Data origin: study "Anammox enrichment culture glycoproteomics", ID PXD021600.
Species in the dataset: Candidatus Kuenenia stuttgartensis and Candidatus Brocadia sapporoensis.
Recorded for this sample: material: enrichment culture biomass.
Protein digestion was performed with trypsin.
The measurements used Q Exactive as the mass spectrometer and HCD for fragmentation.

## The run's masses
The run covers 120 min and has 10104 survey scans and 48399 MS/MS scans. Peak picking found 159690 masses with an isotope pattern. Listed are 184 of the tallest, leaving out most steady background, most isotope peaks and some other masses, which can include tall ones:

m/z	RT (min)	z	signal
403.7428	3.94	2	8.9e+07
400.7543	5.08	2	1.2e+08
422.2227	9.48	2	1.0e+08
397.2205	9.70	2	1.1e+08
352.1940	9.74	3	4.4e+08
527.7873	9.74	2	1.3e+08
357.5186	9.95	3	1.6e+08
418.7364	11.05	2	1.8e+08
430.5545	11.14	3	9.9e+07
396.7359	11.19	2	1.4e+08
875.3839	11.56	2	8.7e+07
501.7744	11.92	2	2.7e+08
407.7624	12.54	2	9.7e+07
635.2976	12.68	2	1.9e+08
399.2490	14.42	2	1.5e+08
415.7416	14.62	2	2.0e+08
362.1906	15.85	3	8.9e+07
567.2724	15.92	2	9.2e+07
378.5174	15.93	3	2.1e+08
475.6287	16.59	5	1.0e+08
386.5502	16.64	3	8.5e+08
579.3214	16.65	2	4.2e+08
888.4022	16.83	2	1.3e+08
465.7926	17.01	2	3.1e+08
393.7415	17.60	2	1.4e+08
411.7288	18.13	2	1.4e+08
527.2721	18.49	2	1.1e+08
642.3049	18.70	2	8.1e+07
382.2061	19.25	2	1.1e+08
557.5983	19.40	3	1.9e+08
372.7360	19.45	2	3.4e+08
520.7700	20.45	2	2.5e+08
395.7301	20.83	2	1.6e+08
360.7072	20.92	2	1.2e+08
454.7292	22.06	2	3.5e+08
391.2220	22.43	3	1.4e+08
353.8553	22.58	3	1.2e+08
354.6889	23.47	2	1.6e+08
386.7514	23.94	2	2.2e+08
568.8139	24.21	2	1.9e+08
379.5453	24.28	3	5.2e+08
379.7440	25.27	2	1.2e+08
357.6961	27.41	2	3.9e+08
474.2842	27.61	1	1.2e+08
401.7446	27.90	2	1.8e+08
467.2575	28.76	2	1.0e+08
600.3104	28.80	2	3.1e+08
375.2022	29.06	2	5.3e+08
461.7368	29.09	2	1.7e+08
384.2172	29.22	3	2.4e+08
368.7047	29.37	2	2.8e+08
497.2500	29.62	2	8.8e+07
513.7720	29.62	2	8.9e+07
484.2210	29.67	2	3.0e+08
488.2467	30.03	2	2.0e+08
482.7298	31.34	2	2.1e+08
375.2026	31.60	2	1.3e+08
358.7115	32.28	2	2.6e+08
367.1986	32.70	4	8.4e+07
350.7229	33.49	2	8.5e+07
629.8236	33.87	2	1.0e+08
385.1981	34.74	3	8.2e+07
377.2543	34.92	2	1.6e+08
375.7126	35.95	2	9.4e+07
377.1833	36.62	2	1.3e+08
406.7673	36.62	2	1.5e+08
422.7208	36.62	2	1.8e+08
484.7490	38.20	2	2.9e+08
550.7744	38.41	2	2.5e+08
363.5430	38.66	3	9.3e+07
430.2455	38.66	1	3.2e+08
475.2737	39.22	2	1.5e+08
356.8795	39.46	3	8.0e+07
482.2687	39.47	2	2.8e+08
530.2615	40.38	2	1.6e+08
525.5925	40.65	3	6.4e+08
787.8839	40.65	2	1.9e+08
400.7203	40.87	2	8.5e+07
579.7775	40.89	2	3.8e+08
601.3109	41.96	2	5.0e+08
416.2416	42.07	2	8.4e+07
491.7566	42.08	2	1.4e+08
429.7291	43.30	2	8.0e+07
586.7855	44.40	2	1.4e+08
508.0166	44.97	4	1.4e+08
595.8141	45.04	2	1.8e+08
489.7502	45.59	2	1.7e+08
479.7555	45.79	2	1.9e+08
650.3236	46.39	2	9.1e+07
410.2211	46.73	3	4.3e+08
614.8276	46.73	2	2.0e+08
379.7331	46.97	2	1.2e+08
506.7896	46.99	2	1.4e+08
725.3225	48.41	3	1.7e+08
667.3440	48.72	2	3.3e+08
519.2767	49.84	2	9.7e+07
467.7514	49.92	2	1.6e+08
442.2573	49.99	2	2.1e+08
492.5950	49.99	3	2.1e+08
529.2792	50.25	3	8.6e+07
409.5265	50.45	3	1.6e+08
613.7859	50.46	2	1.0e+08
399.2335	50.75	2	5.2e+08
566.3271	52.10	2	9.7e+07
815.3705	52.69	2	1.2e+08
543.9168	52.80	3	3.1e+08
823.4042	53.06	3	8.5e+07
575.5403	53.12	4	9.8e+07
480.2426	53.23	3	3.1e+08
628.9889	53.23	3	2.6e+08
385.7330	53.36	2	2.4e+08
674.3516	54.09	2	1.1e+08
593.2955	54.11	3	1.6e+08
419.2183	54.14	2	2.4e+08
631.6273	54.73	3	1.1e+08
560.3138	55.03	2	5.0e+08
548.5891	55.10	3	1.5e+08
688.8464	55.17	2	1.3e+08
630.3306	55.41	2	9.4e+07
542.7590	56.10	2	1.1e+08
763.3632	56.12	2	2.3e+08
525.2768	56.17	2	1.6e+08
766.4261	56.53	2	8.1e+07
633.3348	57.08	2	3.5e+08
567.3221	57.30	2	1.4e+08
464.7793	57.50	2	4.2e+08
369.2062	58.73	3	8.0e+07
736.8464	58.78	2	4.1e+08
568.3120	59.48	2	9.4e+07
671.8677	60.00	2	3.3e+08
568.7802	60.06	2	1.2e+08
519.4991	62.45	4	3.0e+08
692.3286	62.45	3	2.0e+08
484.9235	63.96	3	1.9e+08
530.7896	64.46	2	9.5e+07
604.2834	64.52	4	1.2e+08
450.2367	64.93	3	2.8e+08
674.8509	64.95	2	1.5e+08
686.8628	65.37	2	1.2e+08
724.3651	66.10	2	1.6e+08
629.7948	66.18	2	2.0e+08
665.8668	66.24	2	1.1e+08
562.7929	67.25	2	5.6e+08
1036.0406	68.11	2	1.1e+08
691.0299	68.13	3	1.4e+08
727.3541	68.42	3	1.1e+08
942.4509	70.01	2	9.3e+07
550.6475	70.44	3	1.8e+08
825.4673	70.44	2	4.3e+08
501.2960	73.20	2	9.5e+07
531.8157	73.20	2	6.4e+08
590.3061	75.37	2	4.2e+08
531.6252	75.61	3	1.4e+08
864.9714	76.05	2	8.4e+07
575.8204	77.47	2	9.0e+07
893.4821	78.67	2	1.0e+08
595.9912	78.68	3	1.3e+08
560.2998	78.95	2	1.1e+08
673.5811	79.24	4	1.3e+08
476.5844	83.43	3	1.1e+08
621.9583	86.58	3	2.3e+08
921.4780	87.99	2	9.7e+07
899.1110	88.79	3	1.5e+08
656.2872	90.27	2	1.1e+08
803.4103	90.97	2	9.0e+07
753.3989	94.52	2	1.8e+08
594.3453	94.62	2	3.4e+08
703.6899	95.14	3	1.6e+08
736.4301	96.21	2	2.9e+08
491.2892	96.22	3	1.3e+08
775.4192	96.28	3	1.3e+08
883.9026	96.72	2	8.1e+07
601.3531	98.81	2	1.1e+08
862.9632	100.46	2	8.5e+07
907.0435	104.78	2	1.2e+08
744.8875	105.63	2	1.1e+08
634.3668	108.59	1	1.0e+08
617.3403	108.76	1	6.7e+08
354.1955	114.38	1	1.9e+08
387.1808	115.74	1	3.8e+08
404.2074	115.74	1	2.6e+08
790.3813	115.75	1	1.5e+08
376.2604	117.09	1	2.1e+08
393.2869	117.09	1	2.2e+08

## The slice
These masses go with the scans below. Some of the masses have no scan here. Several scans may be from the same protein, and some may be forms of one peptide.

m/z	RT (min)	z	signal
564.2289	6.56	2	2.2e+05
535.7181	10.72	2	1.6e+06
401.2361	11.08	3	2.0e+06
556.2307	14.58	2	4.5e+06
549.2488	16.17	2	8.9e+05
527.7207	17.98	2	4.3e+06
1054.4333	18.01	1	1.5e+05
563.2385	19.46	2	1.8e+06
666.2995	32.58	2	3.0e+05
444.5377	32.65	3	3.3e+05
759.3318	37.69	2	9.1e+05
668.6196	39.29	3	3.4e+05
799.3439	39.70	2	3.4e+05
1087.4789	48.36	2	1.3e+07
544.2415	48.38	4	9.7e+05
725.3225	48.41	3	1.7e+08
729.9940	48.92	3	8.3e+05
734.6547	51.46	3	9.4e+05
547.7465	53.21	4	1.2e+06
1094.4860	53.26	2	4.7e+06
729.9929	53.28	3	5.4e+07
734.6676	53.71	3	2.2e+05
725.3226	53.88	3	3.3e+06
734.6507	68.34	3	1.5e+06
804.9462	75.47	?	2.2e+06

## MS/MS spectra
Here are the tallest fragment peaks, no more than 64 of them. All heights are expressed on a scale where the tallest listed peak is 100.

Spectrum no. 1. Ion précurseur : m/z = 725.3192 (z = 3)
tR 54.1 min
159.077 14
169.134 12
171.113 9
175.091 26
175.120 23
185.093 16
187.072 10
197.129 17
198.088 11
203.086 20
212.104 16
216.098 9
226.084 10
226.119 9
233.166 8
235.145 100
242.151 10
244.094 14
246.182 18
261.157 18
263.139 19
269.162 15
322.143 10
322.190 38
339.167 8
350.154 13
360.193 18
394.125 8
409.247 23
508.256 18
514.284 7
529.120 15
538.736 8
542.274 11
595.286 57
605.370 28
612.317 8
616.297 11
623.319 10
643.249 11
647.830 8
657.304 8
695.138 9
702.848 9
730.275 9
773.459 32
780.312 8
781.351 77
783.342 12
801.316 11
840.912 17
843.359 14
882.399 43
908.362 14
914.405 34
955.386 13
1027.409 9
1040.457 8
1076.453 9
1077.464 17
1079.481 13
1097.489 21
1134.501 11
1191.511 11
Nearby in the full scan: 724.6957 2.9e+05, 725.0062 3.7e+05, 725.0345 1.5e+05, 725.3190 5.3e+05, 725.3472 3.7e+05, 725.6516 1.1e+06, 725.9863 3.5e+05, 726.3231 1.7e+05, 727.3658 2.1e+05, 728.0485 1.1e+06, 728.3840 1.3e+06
Possible peptides:
1. IGAYHDGEAYGGTTGESGEFR [confident, 99%]
Protein: Hydrazine dehydrogenase (kustc0694, Q1PW30, Kuenenia stuttgartiensis)
Explained peaks:
- 781.351: y7
- 595.286: y5
- 882.399: y8
- 322.190: y2
- 914.405: b9
- 175.120: y1
- 1097.489: y11
- 508.256: y4
- 1077.464: b10
- 843.359: b8
- 1079.481: y11-H2O
- 1191.511: b12
- 542.274: b5
- 1134.501: b11
- 198.088: internal GGT-H2O
- 242.151: b3
- 216.098: internal GGT
- 226.119: y3++
- 171.113: b2
- 1040.457: y10
- 657.304: b6

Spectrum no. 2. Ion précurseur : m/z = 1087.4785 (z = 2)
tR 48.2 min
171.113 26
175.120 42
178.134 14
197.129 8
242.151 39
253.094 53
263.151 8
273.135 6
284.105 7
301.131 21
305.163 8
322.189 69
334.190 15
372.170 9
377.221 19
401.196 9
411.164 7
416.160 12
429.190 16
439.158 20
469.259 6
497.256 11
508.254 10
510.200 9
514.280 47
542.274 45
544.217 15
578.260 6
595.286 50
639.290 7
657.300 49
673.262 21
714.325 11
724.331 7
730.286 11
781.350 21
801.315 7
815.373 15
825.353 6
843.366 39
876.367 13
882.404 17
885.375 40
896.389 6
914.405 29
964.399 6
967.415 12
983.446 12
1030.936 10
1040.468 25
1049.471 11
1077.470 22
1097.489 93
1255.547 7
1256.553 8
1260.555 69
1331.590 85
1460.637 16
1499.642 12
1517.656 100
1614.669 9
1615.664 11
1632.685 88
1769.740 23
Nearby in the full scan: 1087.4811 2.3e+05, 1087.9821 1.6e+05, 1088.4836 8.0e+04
The same neutral mass as scan 1, in a different charge state, but 6 min earlier. The peaks in common include that scan's y1, y2, y4, y5, y7, y8, y10 and y11.
Possible peptides:
1. IGAYHDGEAYGGTTGESGEFR [confident, 99%]
Protein: Hydrazine dehydrogenase (kustc0694, Q1PW30, Kuenenia stuttgartiensis)
Explained peaks:
- 1517.656: y15
- 1097.489: y11
- 1632.685: y16
- 1331.590: y13
- 1260.555: y12
- 322.189: y2
- 253.094: internal HD
- 595.286: y5
- 657.300: b6
- 514.280: a5
- 542.274: b5
- 175.120: y1
- 885.375: y17++
- 843.366: b8
- 242.151: b3
- 914.405: b9
- 171.113: b2
- 1040.468: y10
- 1769.740: y17
- 1077.470: b10
- 781.350: y7
- 301.131: internal YH
- 439.158: internal HDGE
- 882.404: y8
- 1460.637: y14
- 429.190: internal GAYH
- 815.373: a8
- 876.367: y17-H2O++
- 983.446: y9
- 1499.642: y15-H2O
- 416.160: internal YHD
- 714.325: b7
- 1049.471: a10
- 1615.664: y16-NH3
- 508.254: y4
- 1030.936: y20++
- 372.170: internal AYH
- 1614.669: y16-H2O
- 305.163: y2-NH3
- 724.331: y6
- 639.290: b6-H2O
- 896.389: b9-H2O
- 273.135: internal YH-CO
- 578.260: y5-NH3
- 825.353: b8-H2O

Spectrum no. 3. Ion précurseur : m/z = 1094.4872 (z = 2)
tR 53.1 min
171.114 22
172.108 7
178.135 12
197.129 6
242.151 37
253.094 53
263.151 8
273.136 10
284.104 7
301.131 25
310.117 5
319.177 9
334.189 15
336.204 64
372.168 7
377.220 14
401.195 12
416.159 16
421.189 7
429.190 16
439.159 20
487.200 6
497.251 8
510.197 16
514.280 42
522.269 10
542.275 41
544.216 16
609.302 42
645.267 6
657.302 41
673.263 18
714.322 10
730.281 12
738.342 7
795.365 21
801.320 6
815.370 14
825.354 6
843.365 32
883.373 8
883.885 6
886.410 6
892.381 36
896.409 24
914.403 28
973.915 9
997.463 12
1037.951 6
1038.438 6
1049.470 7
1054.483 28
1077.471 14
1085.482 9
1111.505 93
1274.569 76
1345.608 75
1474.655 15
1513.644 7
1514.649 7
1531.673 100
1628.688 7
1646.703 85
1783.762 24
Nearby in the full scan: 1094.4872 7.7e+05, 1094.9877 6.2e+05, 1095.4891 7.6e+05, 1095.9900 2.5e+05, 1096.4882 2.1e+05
Relative to scan 2, the neutral mass is about 14.02 Da heavier. Shared peaks include scan 2's b2, b3, b5, b6, b7, b8, b9 and b10. Shifted by that mass: scan 2's y2 to 336.204, y4 to 522.269, y5 to 609.302, y6 to 738.342, y7 to 795.365.
Possible peptides:
1. IGAYHDGEAYGGTTGESGEFR(me) [fairly confident, 85%]
2. another sequence or form [doubtful, 15%]
Protein: Hydrazine dehydrogenase (kustc0694, Q1PW30, Kuenenia stuttgartiensis)
Explained peaks:
- 1531.673: y15
- 1111.505: y11
- 1646.703: y16
- 1274.569: y12
- 1345.608: y13
- 336.204: y2
- 253.094: internal HD
- 514.280: a5
- 609.302: y5
- 542.275: b5
- 657.302: b6
- 242.151: b3
- 892.381: y17++
- 843.365: b8
- 914.403: b9
- 1054.483: y10
- 301.131: internal YH
- 1783.762: y17
- 896.409: y8
- 171.114: b2
- 795.365: y7
- 439.159: internal HDGE
- 416.159: internal YHD
- 429.190: internal GAYH
- 1474.655: y14
- 1077.471: b10
- 815.370: a8
- 997.463: y9
- 522.269: y4
- 714.322: b7
- 273.136: internal YH-CO
- 319.177: y2-NH3
- 1085.482: p-H2O++
- 973.915: y18++
- 883.373: y17-H2O++
- 172.108: y1-NH3
- 1514.649: y15-NH3
- 1628.688: y16-H2O
- 1049.470: a10
- 738.342: y6
- 372.168: internal AYH
- 886.410: a9
- 825.354: b8-H2O
- 1037.951: y20++
- 310.117: internal HDG

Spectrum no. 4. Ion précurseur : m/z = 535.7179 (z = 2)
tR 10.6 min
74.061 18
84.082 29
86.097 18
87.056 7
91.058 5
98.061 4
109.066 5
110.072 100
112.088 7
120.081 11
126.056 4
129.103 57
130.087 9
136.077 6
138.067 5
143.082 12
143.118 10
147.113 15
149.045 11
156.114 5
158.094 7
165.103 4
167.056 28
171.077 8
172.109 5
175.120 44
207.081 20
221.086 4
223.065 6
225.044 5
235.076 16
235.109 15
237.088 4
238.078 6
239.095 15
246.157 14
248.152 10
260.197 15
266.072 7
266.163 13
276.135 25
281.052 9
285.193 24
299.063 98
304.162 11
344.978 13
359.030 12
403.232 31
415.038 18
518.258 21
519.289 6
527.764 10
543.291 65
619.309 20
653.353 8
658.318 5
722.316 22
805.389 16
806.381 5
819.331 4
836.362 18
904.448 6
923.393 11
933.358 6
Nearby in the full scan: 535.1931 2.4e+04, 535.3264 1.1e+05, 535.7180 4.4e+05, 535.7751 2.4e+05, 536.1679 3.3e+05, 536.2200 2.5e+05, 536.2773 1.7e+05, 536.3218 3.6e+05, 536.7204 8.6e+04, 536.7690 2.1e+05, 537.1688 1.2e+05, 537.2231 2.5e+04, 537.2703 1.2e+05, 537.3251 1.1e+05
Possible peptides:
1. M(ox)SNCTDVER [confident, 99%]
Protein: Hydrazine dehydrogenase (kustc0694, Q1PW30, Kuenenia stuttgartiensis)
Explained peaks:
- 175.120: y1
- 403.232: y3
- 722.316: y6
- 518.258: y4
- 619.309: y5
- 207.081: a2
- 836.362: y7
- 74.061: imm T
- 235.076: b2
- 304.162: y2
- 923.393: y8
- 171.077: b2-CH4SO
- 112.088: imm R-NH3
- 87.056: imm N
- 158.094: y1-NH3
- 819.331: y7-NH3

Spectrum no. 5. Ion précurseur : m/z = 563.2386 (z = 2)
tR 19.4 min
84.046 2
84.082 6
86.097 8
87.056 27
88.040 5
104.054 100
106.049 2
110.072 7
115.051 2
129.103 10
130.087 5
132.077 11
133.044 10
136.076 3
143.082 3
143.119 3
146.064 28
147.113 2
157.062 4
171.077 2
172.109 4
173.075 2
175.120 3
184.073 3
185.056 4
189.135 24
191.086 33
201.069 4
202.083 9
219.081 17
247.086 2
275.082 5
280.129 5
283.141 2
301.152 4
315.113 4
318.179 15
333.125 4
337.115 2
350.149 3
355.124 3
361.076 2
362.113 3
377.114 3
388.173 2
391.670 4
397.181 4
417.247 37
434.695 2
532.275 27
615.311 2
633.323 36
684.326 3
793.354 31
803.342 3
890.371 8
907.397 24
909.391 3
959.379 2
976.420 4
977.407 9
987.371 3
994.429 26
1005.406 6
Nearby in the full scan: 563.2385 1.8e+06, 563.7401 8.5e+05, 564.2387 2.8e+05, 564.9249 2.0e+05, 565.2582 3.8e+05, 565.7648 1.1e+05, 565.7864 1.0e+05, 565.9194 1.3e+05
Possible peptides:
1. MSNC(cam)TDVER(me) [fairly confident, 85%]
2. MSNC(cam)TDVE(me)R [doubtful, 5%]
The fragments leave the site open.
Protein: Hydrazine dehydrogenase (kustc0694, Q1PW30, Kuenenia stuttgartiensis)
Explained peaks, assuming the first:
- 104.054: imm M
- 417.247: y3
- 633.323: y5
- 191.086: a2
- 793.354: y6
- 87.056: imm N
- 532.275: y4
- 994.429: y8
- 907.397: y7
- 189.135: y1
- 219.081: b2
- 318.179: y2
- 133.044: imm C(cam)
- 202.083: internal SN
- 977.407: y8-NH3
- 890.371: y7-NH3
- 275.082: internal NC(cam)
- 88.040: imm D
- 315.113: b3-H2O
- 333.125: b3
- 976.420: y8-H2O
- 301.152: y2-NH3
- 172.109: y1-NH3
- 397.181: y6++
- 201.069: b2-H2O
- 184.073: internal SN-H2O
- 377.114: internal C(cam)TD
- 362.113: internal SNC(cam)
- 84.046: imm E-H2O
- 388.173: y6-H2O++
- 247.086: internal NC(cam)-CO
- 615.311: y5-H2O

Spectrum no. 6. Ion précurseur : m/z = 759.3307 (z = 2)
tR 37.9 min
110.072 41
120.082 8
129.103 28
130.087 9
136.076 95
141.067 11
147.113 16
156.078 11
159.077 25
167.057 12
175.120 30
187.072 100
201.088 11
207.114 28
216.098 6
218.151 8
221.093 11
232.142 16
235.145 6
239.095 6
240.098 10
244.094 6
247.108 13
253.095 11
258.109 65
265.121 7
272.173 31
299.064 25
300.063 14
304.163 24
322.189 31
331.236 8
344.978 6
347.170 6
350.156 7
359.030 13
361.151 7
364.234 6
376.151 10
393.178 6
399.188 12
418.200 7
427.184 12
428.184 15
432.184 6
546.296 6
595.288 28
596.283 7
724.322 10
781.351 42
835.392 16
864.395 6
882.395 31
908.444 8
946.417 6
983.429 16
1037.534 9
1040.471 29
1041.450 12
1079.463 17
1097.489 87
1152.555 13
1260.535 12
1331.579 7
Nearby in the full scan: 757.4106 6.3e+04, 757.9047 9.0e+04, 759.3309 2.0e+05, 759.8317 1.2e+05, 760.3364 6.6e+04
Compared with scan 1, the neutral mass is about 656.29 Da lighter. Recurring here: that scan's y1, y2, y5, y7, y8, y10 and y11. Moved by the same mass: that scan's b8 to 187.072 (b2 here), b9 to 258.109 (b3 here).
Possible peptides:
1. GEAYGGTTGESGEFR [confident, 99%]
Protein: Hydrazine dehydrogenase (kustc0694, Q1PW30, Kuenenia stuttgartiensis)
Explained peaks:
- 187.072: b2
- 136.076: imm Y
- 1097.489: y11
- 258.109: b3
- 781.351: y7
- 882.395: y8
- 322.189: y2
- 175.120: y1
- 1040.471: y10
- 595.288: y5
- 159.077: a2
- 1079.463: y11-H2O
- 983.429: y9
- 1260.535: y12
- 201.088: internal EA
- 221.093: internal YG
- 240.098: b3-H2O
- 724.322: y6
- 120.082: imm F
- 1331.579: y13
- 216.098: internal GGT
- 864.395: y8-H2O

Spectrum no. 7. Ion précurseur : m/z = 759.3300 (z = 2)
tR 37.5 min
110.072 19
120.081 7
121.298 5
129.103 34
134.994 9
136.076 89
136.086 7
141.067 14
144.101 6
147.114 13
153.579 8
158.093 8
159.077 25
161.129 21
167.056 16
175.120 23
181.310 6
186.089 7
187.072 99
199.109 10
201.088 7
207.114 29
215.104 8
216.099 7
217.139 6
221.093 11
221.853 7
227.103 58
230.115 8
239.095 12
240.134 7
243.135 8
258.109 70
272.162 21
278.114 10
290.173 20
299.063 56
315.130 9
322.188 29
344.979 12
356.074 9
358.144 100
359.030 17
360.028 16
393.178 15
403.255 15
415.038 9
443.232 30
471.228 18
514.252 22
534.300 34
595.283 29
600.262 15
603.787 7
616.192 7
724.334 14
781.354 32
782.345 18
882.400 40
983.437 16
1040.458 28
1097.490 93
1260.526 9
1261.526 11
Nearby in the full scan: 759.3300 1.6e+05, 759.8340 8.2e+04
Same precursor as scan 6 and at about the same time. Recurring here: scan 6's y2, y5, y6, y7, y8, y9, y10 and y11.
Possible peptides:
1. GEAYGGTTGESGEFR [confident, 99%]
Protein: Hydrazine dehydrogenase (kustc0694, Q1PW30, Kuenenia stuttgartiensis)
Explained peaks:
- 187.072: b2
- 1097.490: y11
- 136.076: imm Y
- 258.109: b3
- 882.400: y8
- 781.354: y7
- 322.188: y2
- 595.283: y5
- 1040.458: y10
- 159.077: a2
- 175.120: y1
- 983.437: y9
- 724.334: y6
- 221.093: internal YG
- 278.114: internal YGG
- 230.115: a3
- 158.093: y1-NH3
- 120.081: imm F
- 216.099: internal GGT
- 201.088: internal EA

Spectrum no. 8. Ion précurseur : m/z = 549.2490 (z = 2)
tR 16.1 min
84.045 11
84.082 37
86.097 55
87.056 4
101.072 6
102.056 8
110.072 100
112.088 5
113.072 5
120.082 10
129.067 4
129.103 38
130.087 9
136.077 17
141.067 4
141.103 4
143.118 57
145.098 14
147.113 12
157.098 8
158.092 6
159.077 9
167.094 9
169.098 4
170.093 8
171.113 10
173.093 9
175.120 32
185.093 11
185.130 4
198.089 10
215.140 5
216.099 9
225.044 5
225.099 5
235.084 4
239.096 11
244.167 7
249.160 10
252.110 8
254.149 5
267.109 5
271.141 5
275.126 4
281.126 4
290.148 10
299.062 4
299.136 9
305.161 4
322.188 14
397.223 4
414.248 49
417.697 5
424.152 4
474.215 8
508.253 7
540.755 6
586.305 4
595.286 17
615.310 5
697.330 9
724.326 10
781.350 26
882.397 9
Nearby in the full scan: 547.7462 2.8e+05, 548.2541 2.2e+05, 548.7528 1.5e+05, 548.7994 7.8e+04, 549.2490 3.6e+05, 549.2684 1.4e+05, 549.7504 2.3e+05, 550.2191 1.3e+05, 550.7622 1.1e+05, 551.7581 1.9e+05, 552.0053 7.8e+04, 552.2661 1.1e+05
Against scan 7, this peptide measures about 420.16 Da lighter. The peaks in common include scan 7's y1, y2, y5, y6, y7 and y8.
Possible peptides:
1. GGTTGESGEFR [confident, 99%]
Protein: Hydrazine dehydrogenase (kustc0694, Q1PW30, Kuenenia stuttgartiensis)
Explained peaks:
- 175.120: y1
- 781.350: y7
- 595.286: y5
- 322.188: y2
- 84.045: imm E-H2O
- 120.082: imm F
- 198.089: b3-H2O
- 724.326: y6
- 216.099: b3
- 299.136: b4-H2O
- 882.397: y8
- 102.056: imm E
- 508.253: y4
- 158.092: y1-NH3
- 112.088: imm R-NH3
- 87.056: a2
- 305.161: y2-NH3

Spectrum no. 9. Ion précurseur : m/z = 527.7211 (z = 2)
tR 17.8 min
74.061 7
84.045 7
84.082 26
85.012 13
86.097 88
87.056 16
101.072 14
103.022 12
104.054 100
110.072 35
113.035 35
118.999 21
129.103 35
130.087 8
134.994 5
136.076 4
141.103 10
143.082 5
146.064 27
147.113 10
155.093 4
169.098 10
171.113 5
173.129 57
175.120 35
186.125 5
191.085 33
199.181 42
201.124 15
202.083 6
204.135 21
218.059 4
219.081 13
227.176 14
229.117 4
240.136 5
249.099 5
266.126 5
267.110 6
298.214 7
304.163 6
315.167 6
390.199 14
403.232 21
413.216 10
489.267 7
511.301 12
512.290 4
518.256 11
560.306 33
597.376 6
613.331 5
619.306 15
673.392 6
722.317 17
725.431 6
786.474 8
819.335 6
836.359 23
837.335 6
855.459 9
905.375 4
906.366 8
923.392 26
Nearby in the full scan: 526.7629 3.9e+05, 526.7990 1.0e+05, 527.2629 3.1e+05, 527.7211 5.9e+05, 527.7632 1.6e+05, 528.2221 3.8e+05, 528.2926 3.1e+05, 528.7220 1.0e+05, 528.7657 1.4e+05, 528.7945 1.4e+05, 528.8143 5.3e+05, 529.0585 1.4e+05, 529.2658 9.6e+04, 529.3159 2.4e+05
Compared with scan 4, this peptide measures about 15.99 Da lighter. Shared peaks include that scan's y1, y2, y3, y4, y5, y6, y7 and y8. Shifted by that mass: scan 4's b2 to 219.081.
Possible peptides:
1. MSNCTDVER [confident, 99%]
Protein: Hydrazine dehydrogenase (kustc0694, Q1PW30, Kuenenia stuttgartiensis)
Explained peaks:
- 104.054: imm M
- 175.120: y1
- 191.085: a2
- 923.392: y8
- 836.359: y7
- 403.232: y3
- 722.317: y6
- 87.056: imm N
- 619.306: y5
- 219.081: b2
- 518.256: y4
- 906.366: y8-NH3
- 74.061: imm T
- 84.045: imm E-H2O
- 304.163: y2
- 819.335: y7-NH3
- 905.375: y8-H2O

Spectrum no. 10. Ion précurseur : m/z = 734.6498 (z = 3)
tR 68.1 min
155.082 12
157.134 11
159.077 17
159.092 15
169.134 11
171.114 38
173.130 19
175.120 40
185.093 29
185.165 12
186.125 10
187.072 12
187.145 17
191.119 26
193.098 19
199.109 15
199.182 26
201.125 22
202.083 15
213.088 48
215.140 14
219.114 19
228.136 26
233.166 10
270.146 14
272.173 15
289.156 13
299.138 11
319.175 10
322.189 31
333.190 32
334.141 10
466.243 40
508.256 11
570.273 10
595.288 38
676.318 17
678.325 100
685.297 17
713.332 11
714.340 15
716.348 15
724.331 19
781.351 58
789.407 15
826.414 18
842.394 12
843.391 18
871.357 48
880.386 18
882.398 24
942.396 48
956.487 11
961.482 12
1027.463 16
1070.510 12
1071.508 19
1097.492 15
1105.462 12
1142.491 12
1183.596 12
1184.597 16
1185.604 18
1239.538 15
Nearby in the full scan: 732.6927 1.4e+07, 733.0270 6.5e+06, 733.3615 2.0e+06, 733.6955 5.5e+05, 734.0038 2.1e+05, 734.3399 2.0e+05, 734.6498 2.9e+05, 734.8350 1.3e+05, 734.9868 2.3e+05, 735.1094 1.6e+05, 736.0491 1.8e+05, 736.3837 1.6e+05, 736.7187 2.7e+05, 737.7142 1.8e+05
Compared with scan 2, this peptide measures about 27.99 Da heavier. Shared peaks include scan 2's y1, y2, y4, y5, y6, y7, y8 and y11. Moved by the same mass: that scan's b5 to 570.273, b6 to 685.297, b8 to 871.357, b9 to 942.396, b10 to 1105.462.
Possible peptides:
1. (fo)-IGAYHDGEAYGGTTGESGEFR [leaning, 75%]
2. another sequence or form [doubtful, 25%]
Protein: Hydrazine dehydrogenase (kustc0694, Q1PW30, Kuenenia stuttgartiensis), if the peptide is right
Explained peaks:
- 781.351: y7
- 871.357: b8
- 942.396: b9
- 175.120: y1
- 171.114: a2
- 595.288: y5
- 322.189: y2
- 882.398: y8
- 724.331: y6
- 685.297: b6
- 1097.492: y11
- 199.109: b2
- 270.146: b3
- 1105.462: b10
- 508.256: y4
- 570.273: b5
- 334.141: internal GEF

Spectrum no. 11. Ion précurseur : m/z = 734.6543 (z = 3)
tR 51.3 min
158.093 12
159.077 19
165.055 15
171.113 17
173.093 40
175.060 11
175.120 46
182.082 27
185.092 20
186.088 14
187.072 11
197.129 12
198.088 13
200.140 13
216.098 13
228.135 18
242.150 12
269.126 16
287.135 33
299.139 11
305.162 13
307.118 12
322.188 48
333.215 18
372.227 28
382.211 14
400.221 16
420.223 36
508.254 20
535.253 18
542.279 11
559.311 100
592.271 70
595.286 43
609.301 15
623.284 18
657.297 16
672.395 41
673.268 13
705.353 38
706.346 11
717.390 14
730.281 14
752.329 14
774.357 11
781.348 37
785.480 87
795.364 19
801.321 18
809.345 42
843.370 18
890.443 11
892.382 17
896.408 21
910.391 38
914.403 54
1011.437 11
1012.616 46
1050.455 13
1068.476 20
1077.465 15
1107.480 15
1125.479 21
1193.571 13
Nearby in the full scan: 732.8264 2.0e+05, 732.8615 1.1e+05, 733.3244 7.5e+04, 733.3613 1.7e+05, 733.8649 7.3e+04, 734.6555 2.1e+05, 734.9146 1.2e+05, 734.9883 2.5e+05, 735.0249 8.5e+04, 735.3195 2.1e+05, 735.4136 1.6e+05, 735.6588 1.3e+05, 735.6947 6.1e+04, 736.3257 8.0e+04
Relative to scan 2, this peptide measures about 28.00 Da heavier. Shared peaks include scan 2's b5, b6, b8, b9, b10, y1, y2 and y4. Moved by the same mass: that scan's y5 to 623.284, y6 to 752.329, y7 to 809.345, y8 to 910.391, y9 to 1011.437.
Possible peptides:
1. IGAYHDGEAYGGTTGES(fo)GEFR [tentative, 55%]
2. IGAYHDGEAYGGTT(fo)GESGEFR [doubtful, 30%]
3. another sequence or form [doubtful, 15%]
The fragments leave the site open.
Protein: Hydrazine dehydrogenase (kustc0694, Q1PW30, Kuenenia stuttgartiensis)
Explained peaks, assuming the first:
- 914.403: b9
- 322.188: y2
- 175.120: y1
- 809.345: y7
- 910.391: y8
- 1125.479: y11
- 508.254: y4
- 1068.476: y10
- 623.284: y5
- 843.370: b8
- 892.382: y8-H2O
- 171.113: b2
- 657.297: b6
- 1077.465: b10
- 1107.480: y11-H2O
- 752.329: y6
- 198.088: internal GGT-H2O
- 1050.455: y10-H2O
- 305.162: y2-NH3
- 216.098: internal GGT
- 242.150: b3
- 158.093: y1-NH3
- 542.279: b5
- 1011.437: y9

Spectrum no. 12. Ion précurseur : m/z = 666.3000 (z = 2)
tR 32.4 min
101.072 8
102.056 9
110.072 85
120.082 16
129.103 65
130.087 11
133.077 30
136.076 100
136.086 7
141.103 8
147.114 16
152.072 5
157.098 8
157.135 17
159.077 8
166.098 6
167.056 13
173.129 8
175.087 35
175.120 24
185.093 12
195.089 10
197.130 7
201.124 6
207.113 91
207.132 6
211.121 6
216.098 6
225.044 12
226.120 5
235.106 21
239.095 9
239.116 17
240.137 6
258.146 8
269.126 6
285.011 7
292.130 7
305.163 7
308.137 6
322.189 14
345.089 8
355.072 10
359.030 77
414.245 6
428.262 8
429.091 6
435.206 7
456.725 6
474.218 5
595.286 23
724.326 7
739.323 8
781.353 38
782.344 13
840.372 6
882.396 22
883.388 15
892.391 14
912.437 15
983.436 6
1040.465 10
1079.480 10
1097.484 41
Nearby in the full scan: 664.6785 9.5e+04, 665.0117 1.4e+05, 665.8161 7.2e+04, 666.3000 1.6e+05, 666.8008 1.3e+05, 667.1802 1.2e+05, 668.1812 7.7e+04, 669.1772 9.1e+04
Against scan 7, the neutral mass is about 186.06 Da lighter. Recurring here: scan 7's y2, y5, y6, y7, y8, y9, y10 and y11.
Possible peptides:
1. AYGGTTGESGEFR [confident, 99%]
Protein: Hydrazine dehydrogenase (kustc0694, Q1PW30, Kuenenia stuttgartiensis)
Explained peaks:
- 136.076: imm Y
- 207.113: a2
- 1097.484: y11
- 781.353: y7
- 175.120: y1
- 595.286: y5
- 882.396: y8
- 235.106: b2
- 120.082: imm F
- 322.189: y2
- 1079.480: y11-H2O
- 1040.465: y10
- 102.056: imm E
- 724.326: y6
- 305.163: y2-NH3
- 292.130: b3
- 983.436: y9
- 216.098: internal GGT

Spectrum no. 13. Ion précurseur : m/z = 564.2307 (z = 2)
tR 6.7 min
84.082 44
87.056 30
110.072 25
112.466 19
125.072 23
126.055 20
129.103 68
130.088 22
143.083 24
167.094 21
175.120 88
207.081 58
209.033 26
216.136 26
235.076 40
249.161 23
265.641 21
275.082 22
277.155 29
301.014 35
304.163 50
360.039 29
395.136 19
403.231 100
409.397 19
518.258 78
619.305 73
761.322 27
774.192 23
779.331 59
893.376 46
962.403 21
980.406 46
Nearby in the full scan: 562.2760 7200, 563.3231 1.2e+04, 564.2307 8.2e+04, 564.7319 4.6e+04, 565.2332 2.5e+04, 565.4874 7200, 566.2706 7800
Against scan 4, the neutral mass is about 57.03 Da heavier. The peaks in common include that scan's b2, y1, y2, y3, y4 and y5. Shifted by that mass: scan 4's y6 to 779.331, y7 to 893.376, y8 to 980.406.
Possible peptides:
1. M(ox)SNC(cam)TDVER [confident, 99%]
Protein: Hydrazine dehydrogenase (kustc0694, Q1PW30, Kuenenia stuttgartiensis)
Explained peaks:
- 403.231: y3
- 175.120: y1
- 518.258: y4
- 619.305: y5
- 779.331: y6
- 207.081: a2
- 304.163: y2
- 893.376: y7
- 980.406: y8
- 235.076: b2
- 87.056: imm N
- 761.322: y6-H2O
- 275.082: internal NC(cam)
- 962.403: y8-H2O

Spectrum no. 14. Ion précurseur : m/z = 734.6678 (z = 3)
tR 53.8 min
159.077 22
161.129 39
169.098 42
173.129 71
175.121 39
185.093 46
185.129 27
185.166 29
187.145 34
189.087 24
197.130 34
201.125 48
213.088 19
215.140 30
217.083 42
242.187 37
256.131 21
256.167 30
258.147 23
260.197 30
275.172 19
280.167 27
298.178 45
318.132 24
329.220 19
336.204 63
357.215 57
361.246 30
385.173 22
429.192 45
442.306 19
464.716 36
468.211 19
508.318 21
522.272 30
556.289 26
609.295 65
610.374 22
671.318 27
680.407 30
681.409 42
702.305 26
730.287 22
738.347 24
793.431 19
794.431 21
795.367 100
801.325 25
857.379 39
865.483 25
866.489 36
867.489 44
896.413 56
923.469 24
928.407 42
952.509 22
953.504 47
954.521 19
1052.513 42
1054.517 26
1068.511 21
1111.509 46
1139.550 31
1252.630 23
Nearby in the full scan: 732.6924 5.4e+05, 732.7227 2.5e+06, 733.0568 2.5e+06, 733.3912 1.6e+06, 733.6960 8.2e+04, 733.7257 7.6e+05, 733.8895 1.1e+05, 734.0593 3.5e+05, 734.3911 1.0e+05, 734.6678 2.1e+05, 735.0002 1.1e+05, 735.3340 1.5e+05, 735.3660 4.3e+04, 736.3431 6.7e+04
Possible peptides: unidentified

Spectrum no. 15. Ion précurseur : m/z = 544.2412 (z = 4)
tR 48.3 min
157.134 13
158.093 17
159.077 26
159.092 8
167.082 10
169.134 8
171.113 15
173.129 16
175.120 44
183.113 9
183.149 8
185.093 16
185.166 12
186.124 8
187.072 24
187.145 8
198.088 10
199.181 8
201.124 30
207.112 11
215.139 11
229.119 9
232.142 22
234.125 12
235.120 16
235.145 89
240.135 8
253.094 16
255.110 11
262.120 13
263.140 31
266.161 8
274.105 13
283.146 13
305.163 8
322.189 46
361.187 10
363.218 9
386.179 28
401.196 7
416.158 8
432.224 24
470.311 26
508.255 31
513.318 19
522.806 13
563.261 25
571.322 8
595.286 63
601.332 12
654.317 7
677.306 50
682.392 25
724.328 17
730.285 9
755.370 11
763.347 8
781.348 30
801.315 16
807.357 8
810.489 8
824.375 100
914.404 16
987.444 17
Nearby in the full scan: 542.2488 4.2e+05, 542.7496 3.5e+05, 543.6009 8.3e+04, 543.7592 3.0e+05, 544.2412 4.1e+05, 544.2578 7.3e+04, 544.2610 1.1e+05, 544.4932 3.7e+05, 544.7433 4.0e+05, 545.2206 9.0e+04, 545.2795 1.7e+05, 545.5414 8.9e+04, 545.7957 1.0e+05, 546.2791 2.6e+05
Same neutral mass as scan 1, at another charge, but 6 min earlier. The peaks in common include that scan's b2, b9, y1, y2, y4, y5 and y7.
Possible peptides:
1. IGAYHDGEAYGGTTGESGEFR [fairly confident, 90%]
Protein: Hydrazine dehydrogenase (kustc0694, Q1PW30, Kuenenia stuttgartiensis)
Explained peaks:
- 595.286: y5
- 322.189: y2
- 175.120: y1
- 508.255: y4
- 781.348: y7
- 724.328: y6
- 158.093: y1-NH3
- 914.404: b9
- 171.113: b2
- 274.105: internal GES
- 763.347: y7-H2O
- 416.158: internal YHD
- 305.163: y2-NH3
Probably co-isolated: VYFNMAEGR [z=2] - y2 232.142, b2 263.140, y3 361.187, y4 432.224, y5 563.261, y6 677.306, y7 824.375, y8 987.444

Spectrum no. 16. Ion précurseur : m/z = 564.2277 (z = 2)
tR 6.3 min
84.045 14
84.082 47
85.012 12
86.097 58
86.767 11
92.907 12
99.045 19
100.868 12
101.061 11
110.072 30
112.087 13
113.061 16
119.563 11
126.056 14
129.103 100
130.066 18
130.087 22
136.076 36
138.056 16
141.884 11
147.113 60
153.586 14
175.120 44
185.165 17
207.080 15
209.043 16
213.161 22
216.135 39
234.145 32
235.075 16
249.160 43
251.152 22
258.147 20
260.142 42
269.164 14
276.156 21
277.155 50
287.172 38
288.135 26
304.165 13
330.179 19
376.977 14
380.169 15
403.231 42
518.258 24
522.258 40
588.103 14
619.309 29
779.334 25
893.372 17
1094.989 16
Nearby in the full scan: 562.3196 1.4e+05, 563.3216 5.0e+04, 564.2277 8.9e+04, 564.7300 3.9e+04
Same precursor as scan 13 and at about the same time. Recurring here: that scan's b2, y1, y2, y3, y4, y5, y6 and y7.
Possible peptides:
1. M(ox)SNC(cam)TDVER [confident, 99%]
Protein: Hydrazine dehydrogenase (kustc0694, Q1PW30, Kuenenia stuttgartiensis)
Explained peaks:
- 175.120: y1
- 403.231: y3
- 619.309: y5
- 779.334: y6
- 518.258: y4
- 893.372: y7
- 235.075: b2
- 207.080: a2
- 84.045: imm E-H2O
- 112.087: imm R-NH3
- 304.165: y2

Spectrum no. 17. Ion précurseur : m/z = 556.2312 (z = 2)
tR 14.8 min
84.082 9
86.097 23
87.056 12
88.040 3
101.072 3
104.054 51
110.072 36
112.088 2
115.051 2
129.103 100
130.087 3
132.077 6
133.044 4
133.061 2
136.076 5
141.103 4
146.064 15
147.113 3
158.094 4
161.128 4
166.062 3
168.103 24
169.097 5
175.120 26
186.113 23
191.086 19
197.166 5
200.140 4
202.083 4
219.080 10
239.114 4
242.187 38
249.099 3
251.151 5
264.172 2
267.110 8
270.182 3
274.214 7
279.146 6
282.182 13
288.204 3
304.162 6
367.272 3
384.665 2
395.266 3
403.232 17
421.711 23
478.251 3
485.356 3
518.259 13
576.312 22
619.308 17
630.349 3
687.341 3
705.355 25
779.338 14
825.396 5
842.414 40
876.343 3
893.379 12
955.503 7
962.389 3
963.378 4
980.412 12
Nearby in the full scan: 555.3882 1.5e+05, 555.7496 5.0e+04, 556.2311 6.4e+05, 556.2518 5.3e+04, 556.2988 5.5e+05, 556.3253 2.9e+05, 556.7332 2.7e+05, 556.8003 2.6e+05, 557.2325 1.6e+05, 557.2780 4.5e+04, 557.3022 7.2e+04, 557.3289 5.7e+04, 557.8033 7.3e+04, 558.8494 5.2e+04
Relative to scan 9, the neutral mass is about 57.02 Da heavier. Recurring here: that scan's b2, y1, y2, y3, y4 and y5. Shifted by that mass: that scan's y6 to 779.338, y7 to 893.379, y8 to 980.412.
Possible peptides:
1. MSNC(cam)TDVER [confident, 99%]
Protein: Hydrazine dehydrogenase (kustc0694, Q1PW30, Kuenenia stuttgartiensis)
Explained peaks:
- 104.054: imm M
- 175.120: y1
- 191.086: a2
- 619.308: y5
- 403.232: y3
- 779.338: y6
- 518.259: y4
- 980.412: y8
- 87.056: imm N
- 893.379: y7
- 219.080: b2
- 304.162: y2
- 963.378: y8-NH3
- 158.094: y1-NH3
- 133.044: imm C(cam)
- 88.040: imm D
- 112.088: imm R-NH3

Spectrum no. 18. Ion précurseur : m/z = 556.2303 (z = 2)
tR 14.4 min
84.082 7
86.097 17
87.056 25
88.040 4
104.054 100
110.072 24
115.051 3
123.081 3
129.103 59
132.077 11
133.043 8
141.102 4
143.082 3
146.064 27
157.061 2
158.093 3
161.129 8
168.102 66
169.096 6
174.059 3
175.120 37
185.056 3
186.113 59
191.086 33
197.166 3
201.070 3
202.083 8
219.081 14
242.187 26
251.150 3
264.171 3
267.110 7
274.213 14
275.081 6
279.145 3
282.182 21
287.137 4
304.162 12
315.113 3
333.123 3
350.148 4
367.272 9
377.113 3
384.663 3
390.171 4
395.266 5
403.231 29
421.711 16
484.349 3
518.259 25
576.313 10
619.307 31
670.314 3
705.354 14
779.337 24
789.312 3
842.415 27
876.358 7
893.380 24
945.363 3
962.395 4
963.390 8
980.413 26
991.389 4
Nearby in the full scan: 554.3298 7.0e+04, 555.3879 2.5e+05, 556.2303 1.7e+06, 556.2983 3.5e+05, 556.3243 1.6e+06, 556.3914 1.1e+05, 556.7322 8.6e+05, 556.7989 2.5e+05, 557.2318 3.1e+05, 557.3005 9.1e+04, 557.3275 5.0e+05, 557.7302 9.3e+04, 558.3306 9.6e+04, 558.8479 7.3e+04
Same precursor as scan 17 and at about the same time. The peaks in common include scan 17's y1, y2, y3, y4, y5, y6, y7 and y8.
Possible peptides:
1. MSNC(cam)TDVER [confident, 99%]
Protein: Hydrazine dehydrogenase (kustc0694, Q1PW30, Kuenenia stuttgartiensis)
Explained peaks:
- 104.054: imm M
- 175.120: y1
- 191.086: a2
- 619.307: y5
- 403.231: y3
- 980.413: y8
- 87.056: imm N
- 518.259: y4
- 893.380: y7
- 779.337: y6
- 219.081: b2
- 304.162: y2
- 202.083: internal SN
- 963.390: y8-NH3
- 133.043: imm C(cam)
- 876.358: y7-NH3
- 275.081: internal NC(cam)
- 88.040: imm D
- 390.171: y6++
- 287.137: y2-NH3
- 962.395: y8-H2O
- 158.093: y1-NH3
- 333.123: b3
- 201.070: b2-H2O
- 315.113: b3-H2O
- 377.113: internal C(cam)TD

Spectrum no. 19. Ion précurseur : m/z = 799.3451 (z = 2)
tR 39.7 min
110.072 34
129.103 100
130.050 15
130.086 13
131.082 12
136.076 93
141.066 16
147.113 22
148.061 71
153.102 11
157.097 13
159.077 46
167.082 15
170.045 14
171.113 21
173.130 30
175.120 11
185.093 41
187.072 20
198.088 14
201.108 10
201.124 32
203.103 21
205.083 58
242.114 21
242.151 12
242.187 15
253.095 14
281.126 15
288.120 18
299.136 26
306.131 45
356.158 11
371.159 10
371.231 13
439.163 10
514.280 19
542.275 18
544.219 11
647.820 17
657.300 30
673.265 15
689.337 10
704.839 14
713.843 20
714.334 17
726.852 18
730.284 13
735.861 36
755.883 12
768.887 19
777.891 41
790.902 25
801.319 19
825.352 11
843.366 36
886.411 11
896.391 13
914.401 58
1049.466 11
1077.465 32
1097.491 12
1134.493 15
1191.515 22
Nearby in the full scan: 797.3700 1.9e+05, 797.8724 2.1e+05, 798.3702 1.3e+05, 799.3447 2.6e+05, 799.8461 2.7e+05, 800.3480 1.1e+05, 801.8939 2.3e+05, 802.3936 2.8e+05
Relative to scan 15, the neutral mass is about 576.26 Da lighter. Recurring here: that scan's b2 and b9. Shifted by that mass: that scan's y7 to 205.083 (y2 here).
Possible peptides:
1. IGAYHDGEAYGGTTGE [confident, 99%]
Protein: Hydrazine dehydrogenase (kustc0694, Q1PW30, Kuenenia stuttgartiensis)
Explained peaks:
- 136.076: imm Y
- 148.061: y1
- 205.083: y2
- 914.401: b9
- 159.077: internal GT
- 306.131: y3
- 185.093: internal TT-H2O
- 843.366: b8
- 110.072: imm H
- 1077.465: b10
- 657.300: b6
- 1191.515: b12
- 203.103: internal TT
- 171.113: b2
- 187.072: y2-H2O
- 514.280: a5
- 542.275: b5
- 288.120: y3-H2O
- 714.334: b7
- 141.066: internal GT-H2O
- 130.050: y1-H2O
- 1134.493: b11
- 253.095: internal HD
- 896.391: b9-H2O
- 131.082: internal GT-CO
- 242.151: b3
- 825.352: b8-H2O
- 886.411: a9
- 153.102: b2-H2O

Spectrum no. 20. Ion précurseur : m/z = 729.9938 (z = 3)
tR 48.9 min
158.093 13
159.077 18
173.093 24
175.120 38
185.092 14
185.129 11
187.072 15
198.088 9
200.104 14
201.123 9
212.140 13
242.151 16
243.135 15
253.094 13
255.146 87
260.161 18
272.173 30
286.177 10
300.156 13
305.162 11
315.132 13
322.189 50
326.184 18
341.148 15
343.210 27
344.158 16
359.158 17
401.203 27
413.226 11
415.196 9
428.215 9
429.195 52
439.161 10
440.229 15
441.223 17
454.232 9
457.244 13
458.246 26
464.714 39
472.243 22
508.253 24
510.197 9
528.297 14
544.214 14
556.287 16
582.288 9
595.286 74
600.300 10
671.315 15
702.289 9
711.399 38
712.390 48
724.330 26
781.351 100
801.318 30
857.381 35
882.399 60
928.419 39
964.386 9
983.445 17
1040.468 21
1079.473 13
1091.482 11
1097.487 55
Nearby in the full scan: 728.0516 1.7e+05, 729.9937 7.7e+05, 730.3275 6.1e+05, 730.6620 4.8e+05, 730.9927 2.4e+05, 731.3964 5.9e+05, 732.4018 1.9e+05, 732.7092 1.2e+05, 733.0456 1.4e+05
Possible peptides: unassigned

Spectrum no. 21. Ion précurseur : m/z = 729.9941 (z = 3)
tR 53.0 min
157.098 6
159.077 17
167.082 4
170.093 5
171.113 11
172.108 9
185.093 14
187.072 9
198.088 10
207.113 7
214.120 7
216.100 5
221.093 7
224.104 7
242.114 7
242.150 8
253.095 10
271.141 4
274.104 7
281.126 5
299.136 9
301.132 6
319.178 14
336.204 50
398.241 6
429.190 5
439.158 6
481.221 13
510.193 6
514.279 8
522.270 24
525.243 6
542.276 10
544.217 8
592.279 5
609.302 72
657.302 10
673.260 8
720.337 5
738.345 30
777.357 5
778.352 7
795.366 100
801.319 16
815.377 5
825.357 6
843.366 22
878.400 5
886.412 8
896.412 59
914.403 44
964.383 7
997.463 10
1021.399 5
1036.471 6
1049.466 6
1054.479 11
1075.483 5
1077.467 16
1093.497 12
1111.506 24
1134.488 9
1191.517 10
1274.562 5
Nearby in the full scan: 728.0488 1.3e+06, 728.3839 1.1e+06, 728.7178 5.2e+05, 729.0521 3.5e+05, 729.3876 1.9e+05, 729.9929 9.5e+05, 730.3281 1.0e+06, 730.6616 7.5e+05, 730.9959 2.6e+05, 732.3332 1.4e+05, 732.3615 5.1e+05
The same neutral mass as scan 3, in a different charge state and at about the same time. Shared peaks include scan 3's y5, y6, y7, y8, y9, y10, y11 and y12.
Possible peptides:
1. IGAYHDGEAYGGTTGESGEFR(me) [fairly confident, 85%]
2. another sequence or form [doubtful, 15%]
Protein: Hydrazine dehydrogenase (kustc0694, Q1PW30, Kuenenia stuttgartiensis)
Explained peaks:
- 795.366: y7
- 609.302: y5
- 896.412: y8
- 336.204: y2
- 914.403: b9
- 738.345: y6
- 522.270: y4
- 1111.506: y11
- 843.366: b8
- 159.077: internal GT
- 1077.467: b10
- 319.178: y2-NH3
- 1093.497: y11-H2O
- 1054.479: y10
- 171.113: b2
- 1191.517: b12
- 253.095: internal HD
- 997.463: y9
- 657.302: b6
- 542.276: b5
- 198.088: internal GGT-H2O
- 172.108: y1-NH3
- 187.072: internal GE
- 1134.488: b11
- 886.412: a9
- 514.279: a5
- 242.150: b3
- 221.093: internal YG
- 274.104: internal GES
- 301.132: internal YH
- 439.158: internal HDGE
- 1036.471: y10-H2O
- 1049.466: a10
- 825.357: b8-H2O
- 1274.562: y12
- 777.357: y7-H2O
- 878.400: y8-H2O
- 216.100: internal GGT
- 592.279: y5-NH3
- 720.337: y6-H2O
- 429.190: internal GAYH

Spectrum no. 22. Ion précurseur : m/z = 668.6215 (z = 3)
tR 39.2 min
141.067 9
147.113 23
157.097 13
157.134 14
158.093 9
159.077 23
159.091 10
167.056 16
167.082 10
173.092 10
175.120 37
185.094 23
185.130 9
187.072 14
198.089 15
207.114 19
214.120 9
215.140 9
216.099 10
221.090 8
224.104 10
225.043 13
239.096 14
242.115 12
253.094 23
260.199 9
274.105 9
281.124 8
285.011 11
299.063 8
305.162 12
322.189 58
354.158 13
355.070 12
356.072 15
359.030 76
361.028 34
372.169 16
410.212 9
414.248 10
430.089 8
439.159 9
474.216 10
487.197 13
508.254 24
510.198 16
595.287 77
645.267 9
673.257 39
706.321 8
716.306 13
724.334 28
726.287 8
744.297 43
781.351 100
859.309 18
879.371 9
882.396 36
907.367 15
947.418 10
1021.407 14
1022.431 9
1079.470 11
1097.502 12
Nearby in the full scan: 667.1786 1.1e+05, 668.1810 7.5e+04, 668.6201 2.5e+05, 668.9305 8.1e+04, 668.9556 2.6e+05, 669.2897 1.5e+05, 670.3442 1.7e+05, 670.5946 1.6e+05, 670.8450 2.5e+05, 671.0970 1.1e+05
Compared with scan 15, the neutral mass is about 170.09 Da lighter. Shared peaks include that scan's y1, y2, y4, y5, y6 and y7. Moved by the same mass: that scan's b9 to 744.297 (b7 here).
Possible peptides:
1. AYHDGEAYGGTTGESGEFR [confident, 99%]
Protein: Hydrazine dehydrogenase (kustc0694, Q1PW30, Kuenenia stuttgartiensis)
Explained peaks:
- 781.351: y7
- 595.287: y5
- 322.189: y2
- 744.297: b7
- 673.257: b6
- 175.120: y1
- 882.396: y8
- 724.334: y6
- 508.254: y4
- 253.094: internal HD
- 159.077: internal GT
- 207.114: a2
- 372.169: b3
- 907.367: b8
- 198.089: internal GGT-H2O
- 1021.407: b10
- 187.072: internal GE
- 487.197: b4
- 354.158: b3-H2O
- 716.306: a7
- 305.162: y2-NH3
- 1097.502: y11
- 1079.470: y11-H2O
- 216.099: internal GGT
- 141.067: internal GT-H2O
- 439.159: internal HDGE
- 645.267: a6
- 274.105: internal GES
- 879.371: a8
- 158.093: y1-NH3
- 706.321: y6-H2O
- 726.287: b7-H2O

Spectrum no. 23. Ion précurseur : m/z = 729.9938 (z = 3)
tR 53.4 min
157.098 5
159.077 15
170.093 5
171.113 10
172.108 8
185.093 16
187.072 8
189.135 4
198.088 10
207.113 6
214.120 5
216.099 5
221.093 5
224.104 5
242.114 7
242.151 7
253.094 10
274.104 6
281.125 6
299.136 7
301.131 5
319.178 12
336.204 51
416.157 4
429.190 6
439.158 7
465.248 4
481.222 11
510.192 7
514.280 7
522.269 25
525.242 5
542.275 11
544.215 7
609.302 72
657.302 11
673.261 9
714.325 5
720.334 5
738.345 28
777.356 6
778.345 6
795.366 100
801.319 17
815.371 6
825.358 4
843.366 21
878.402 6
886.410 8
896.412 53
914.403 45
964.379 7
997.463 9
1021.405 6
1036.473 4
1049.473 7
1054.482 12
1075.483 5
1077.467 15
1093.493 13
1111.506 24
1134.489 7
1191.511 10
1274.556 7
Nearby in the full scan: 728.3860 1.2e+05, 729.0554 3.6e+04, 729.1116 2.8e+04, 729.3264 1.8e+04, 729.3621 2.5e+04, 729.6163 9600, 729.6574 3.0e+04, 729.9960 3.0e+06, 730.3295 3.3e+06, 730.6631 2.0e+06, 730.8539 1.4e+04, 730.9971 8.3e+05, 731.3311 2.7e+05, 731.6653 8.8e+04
The same neutral mass as scan 3, at another charge and at about the same time. The peaks in common include scan 3's y4, y5, y6, y7, y8, y9, y10 and y11.
Possible peptides:
1. IGAYHDGEAYGGTTGESGEFR(me) [fairly confident, 90%]
Protein: Hydrazine dehydrogenase (kustc0694, Q1PW30, Kuenenia stuttgartiensis)
Explained peaks:
- 795.366: y7
- 609.302: y5
- 896.412: y8
- 336.204: y2
- 914.403: b9
- 738.345: y6
- 522.269: y4
- 1111.506: y11
- 843.366: b8
- 159.077: internal GT
- 1077.467: b10
- 1093.493: y11-H2O
- 319.178: y2-NH3
- 1054.482: y10
- 542.275: b5
- 657.302: b6
- 171.113: b2
- 253.094: internal HD
- 198.088: internal GGT-H2O
- 1191.511: b12
- 997.463: y9
- 172.108: y1-NH3
- 187.072: internal GE
- 886.410: a9
- 1134.489: b11
- 1049.473: a10
- 514.280: a5
- 439.158: internal HDGE
- 242.151: b3
- 778.345: y7-NH3
- 777.356: y7-H2O
- 274.104: internal GES
- 815.371: a8
- 878.402: y8-H2O
- 429.190: internal GAYH
- 301.131: internal YH
- 221.093: internal YG
- 216.099: internal GGT
- 720.334: y6-H2O
- 714.325: b7
- 1036.473: y10-H2O
- 189.135: y1
- 416.157: internal YHD
- 465.248: y3
- 825.358: b8-H2O

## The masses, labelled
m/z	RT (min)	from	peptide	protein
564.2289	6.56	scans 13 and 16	M(ox)SNC(cam)TDVER	kustc0694
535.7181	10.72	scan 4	M(ox)SNCTDVER	kustc0694
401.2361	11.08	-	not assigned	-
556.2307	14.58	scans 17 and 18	MSNC(cam)TDVER	kustc0694
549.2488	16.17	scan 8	GGTTGESGEFR	kustc0694
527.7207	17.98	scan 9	MSNCTDVER	kustc0694
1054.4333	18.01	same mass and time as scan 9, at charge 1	MSNCTDVER	kustc0694
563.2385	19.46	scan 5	MSNC(cam)TDVER(me) (site uncertain)	kustc0694
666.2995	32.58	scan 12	AYGGTTGESGEFR	kustc0694
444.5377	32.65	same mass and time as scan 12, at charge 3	AYGGTTGESGEFR	kustc0694
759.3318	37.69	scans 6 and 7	GEAYGGTTGESGEFR	kustc0694
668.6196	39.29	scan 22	AYHDGEAYGGTTGESGEFR	kustc0694
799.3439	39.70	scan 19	IGAYHDGEAYGGTTGE	kustc0694
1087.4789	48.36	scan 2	IGAYHDGEAYGGTTGESGEFR	kustc0694
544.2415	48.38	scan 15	IGAYHDGEAYGGTTGESGEFR	kustc0694
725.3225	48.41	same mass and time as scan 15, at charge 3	IGAYHDGEAYGGTTGESGEFR	kustc0694
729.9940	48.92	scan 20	not assigned	-
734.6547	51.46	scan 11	IGAYHDGEAYGGTTGES(fo)GEFR (site uncertain)	kustc0694
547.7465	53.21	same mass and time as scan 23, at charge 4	IGAYHDGEAYGGTTGESGEFR(me)	kustc0694
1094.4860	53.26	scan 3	IGAYHDGEAYGGTTGESGEFR(me)	kustc0694
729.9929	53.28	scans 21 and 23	IGAYHDGEAYGGTTGESGEFR(me)	kustc0694
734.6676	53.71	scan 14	not assigned	-
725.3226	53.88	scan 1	IGAYHDGEAYGGTTGESGEFR	kustc0694
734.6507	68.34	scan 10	(fo)-IGAYHDGEAYGGTTGESGEFR (uncertain)	kustc0694, if the peptide is right
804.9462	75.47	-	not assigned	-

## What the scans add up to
- Scans 1, 2, 3, 4, 5, 6, 7, 8, 9, 11, 12, 13, 15, 16, 17, 18, 19, 21, 22 and 23: 7 peptides of Hydrazine dehydrogenase (kustc0694, Q1PW30, Kuenenia stuttgartiensis). These scans cover residues 406-435 of its 582 residues. Scan 10 may belong here too.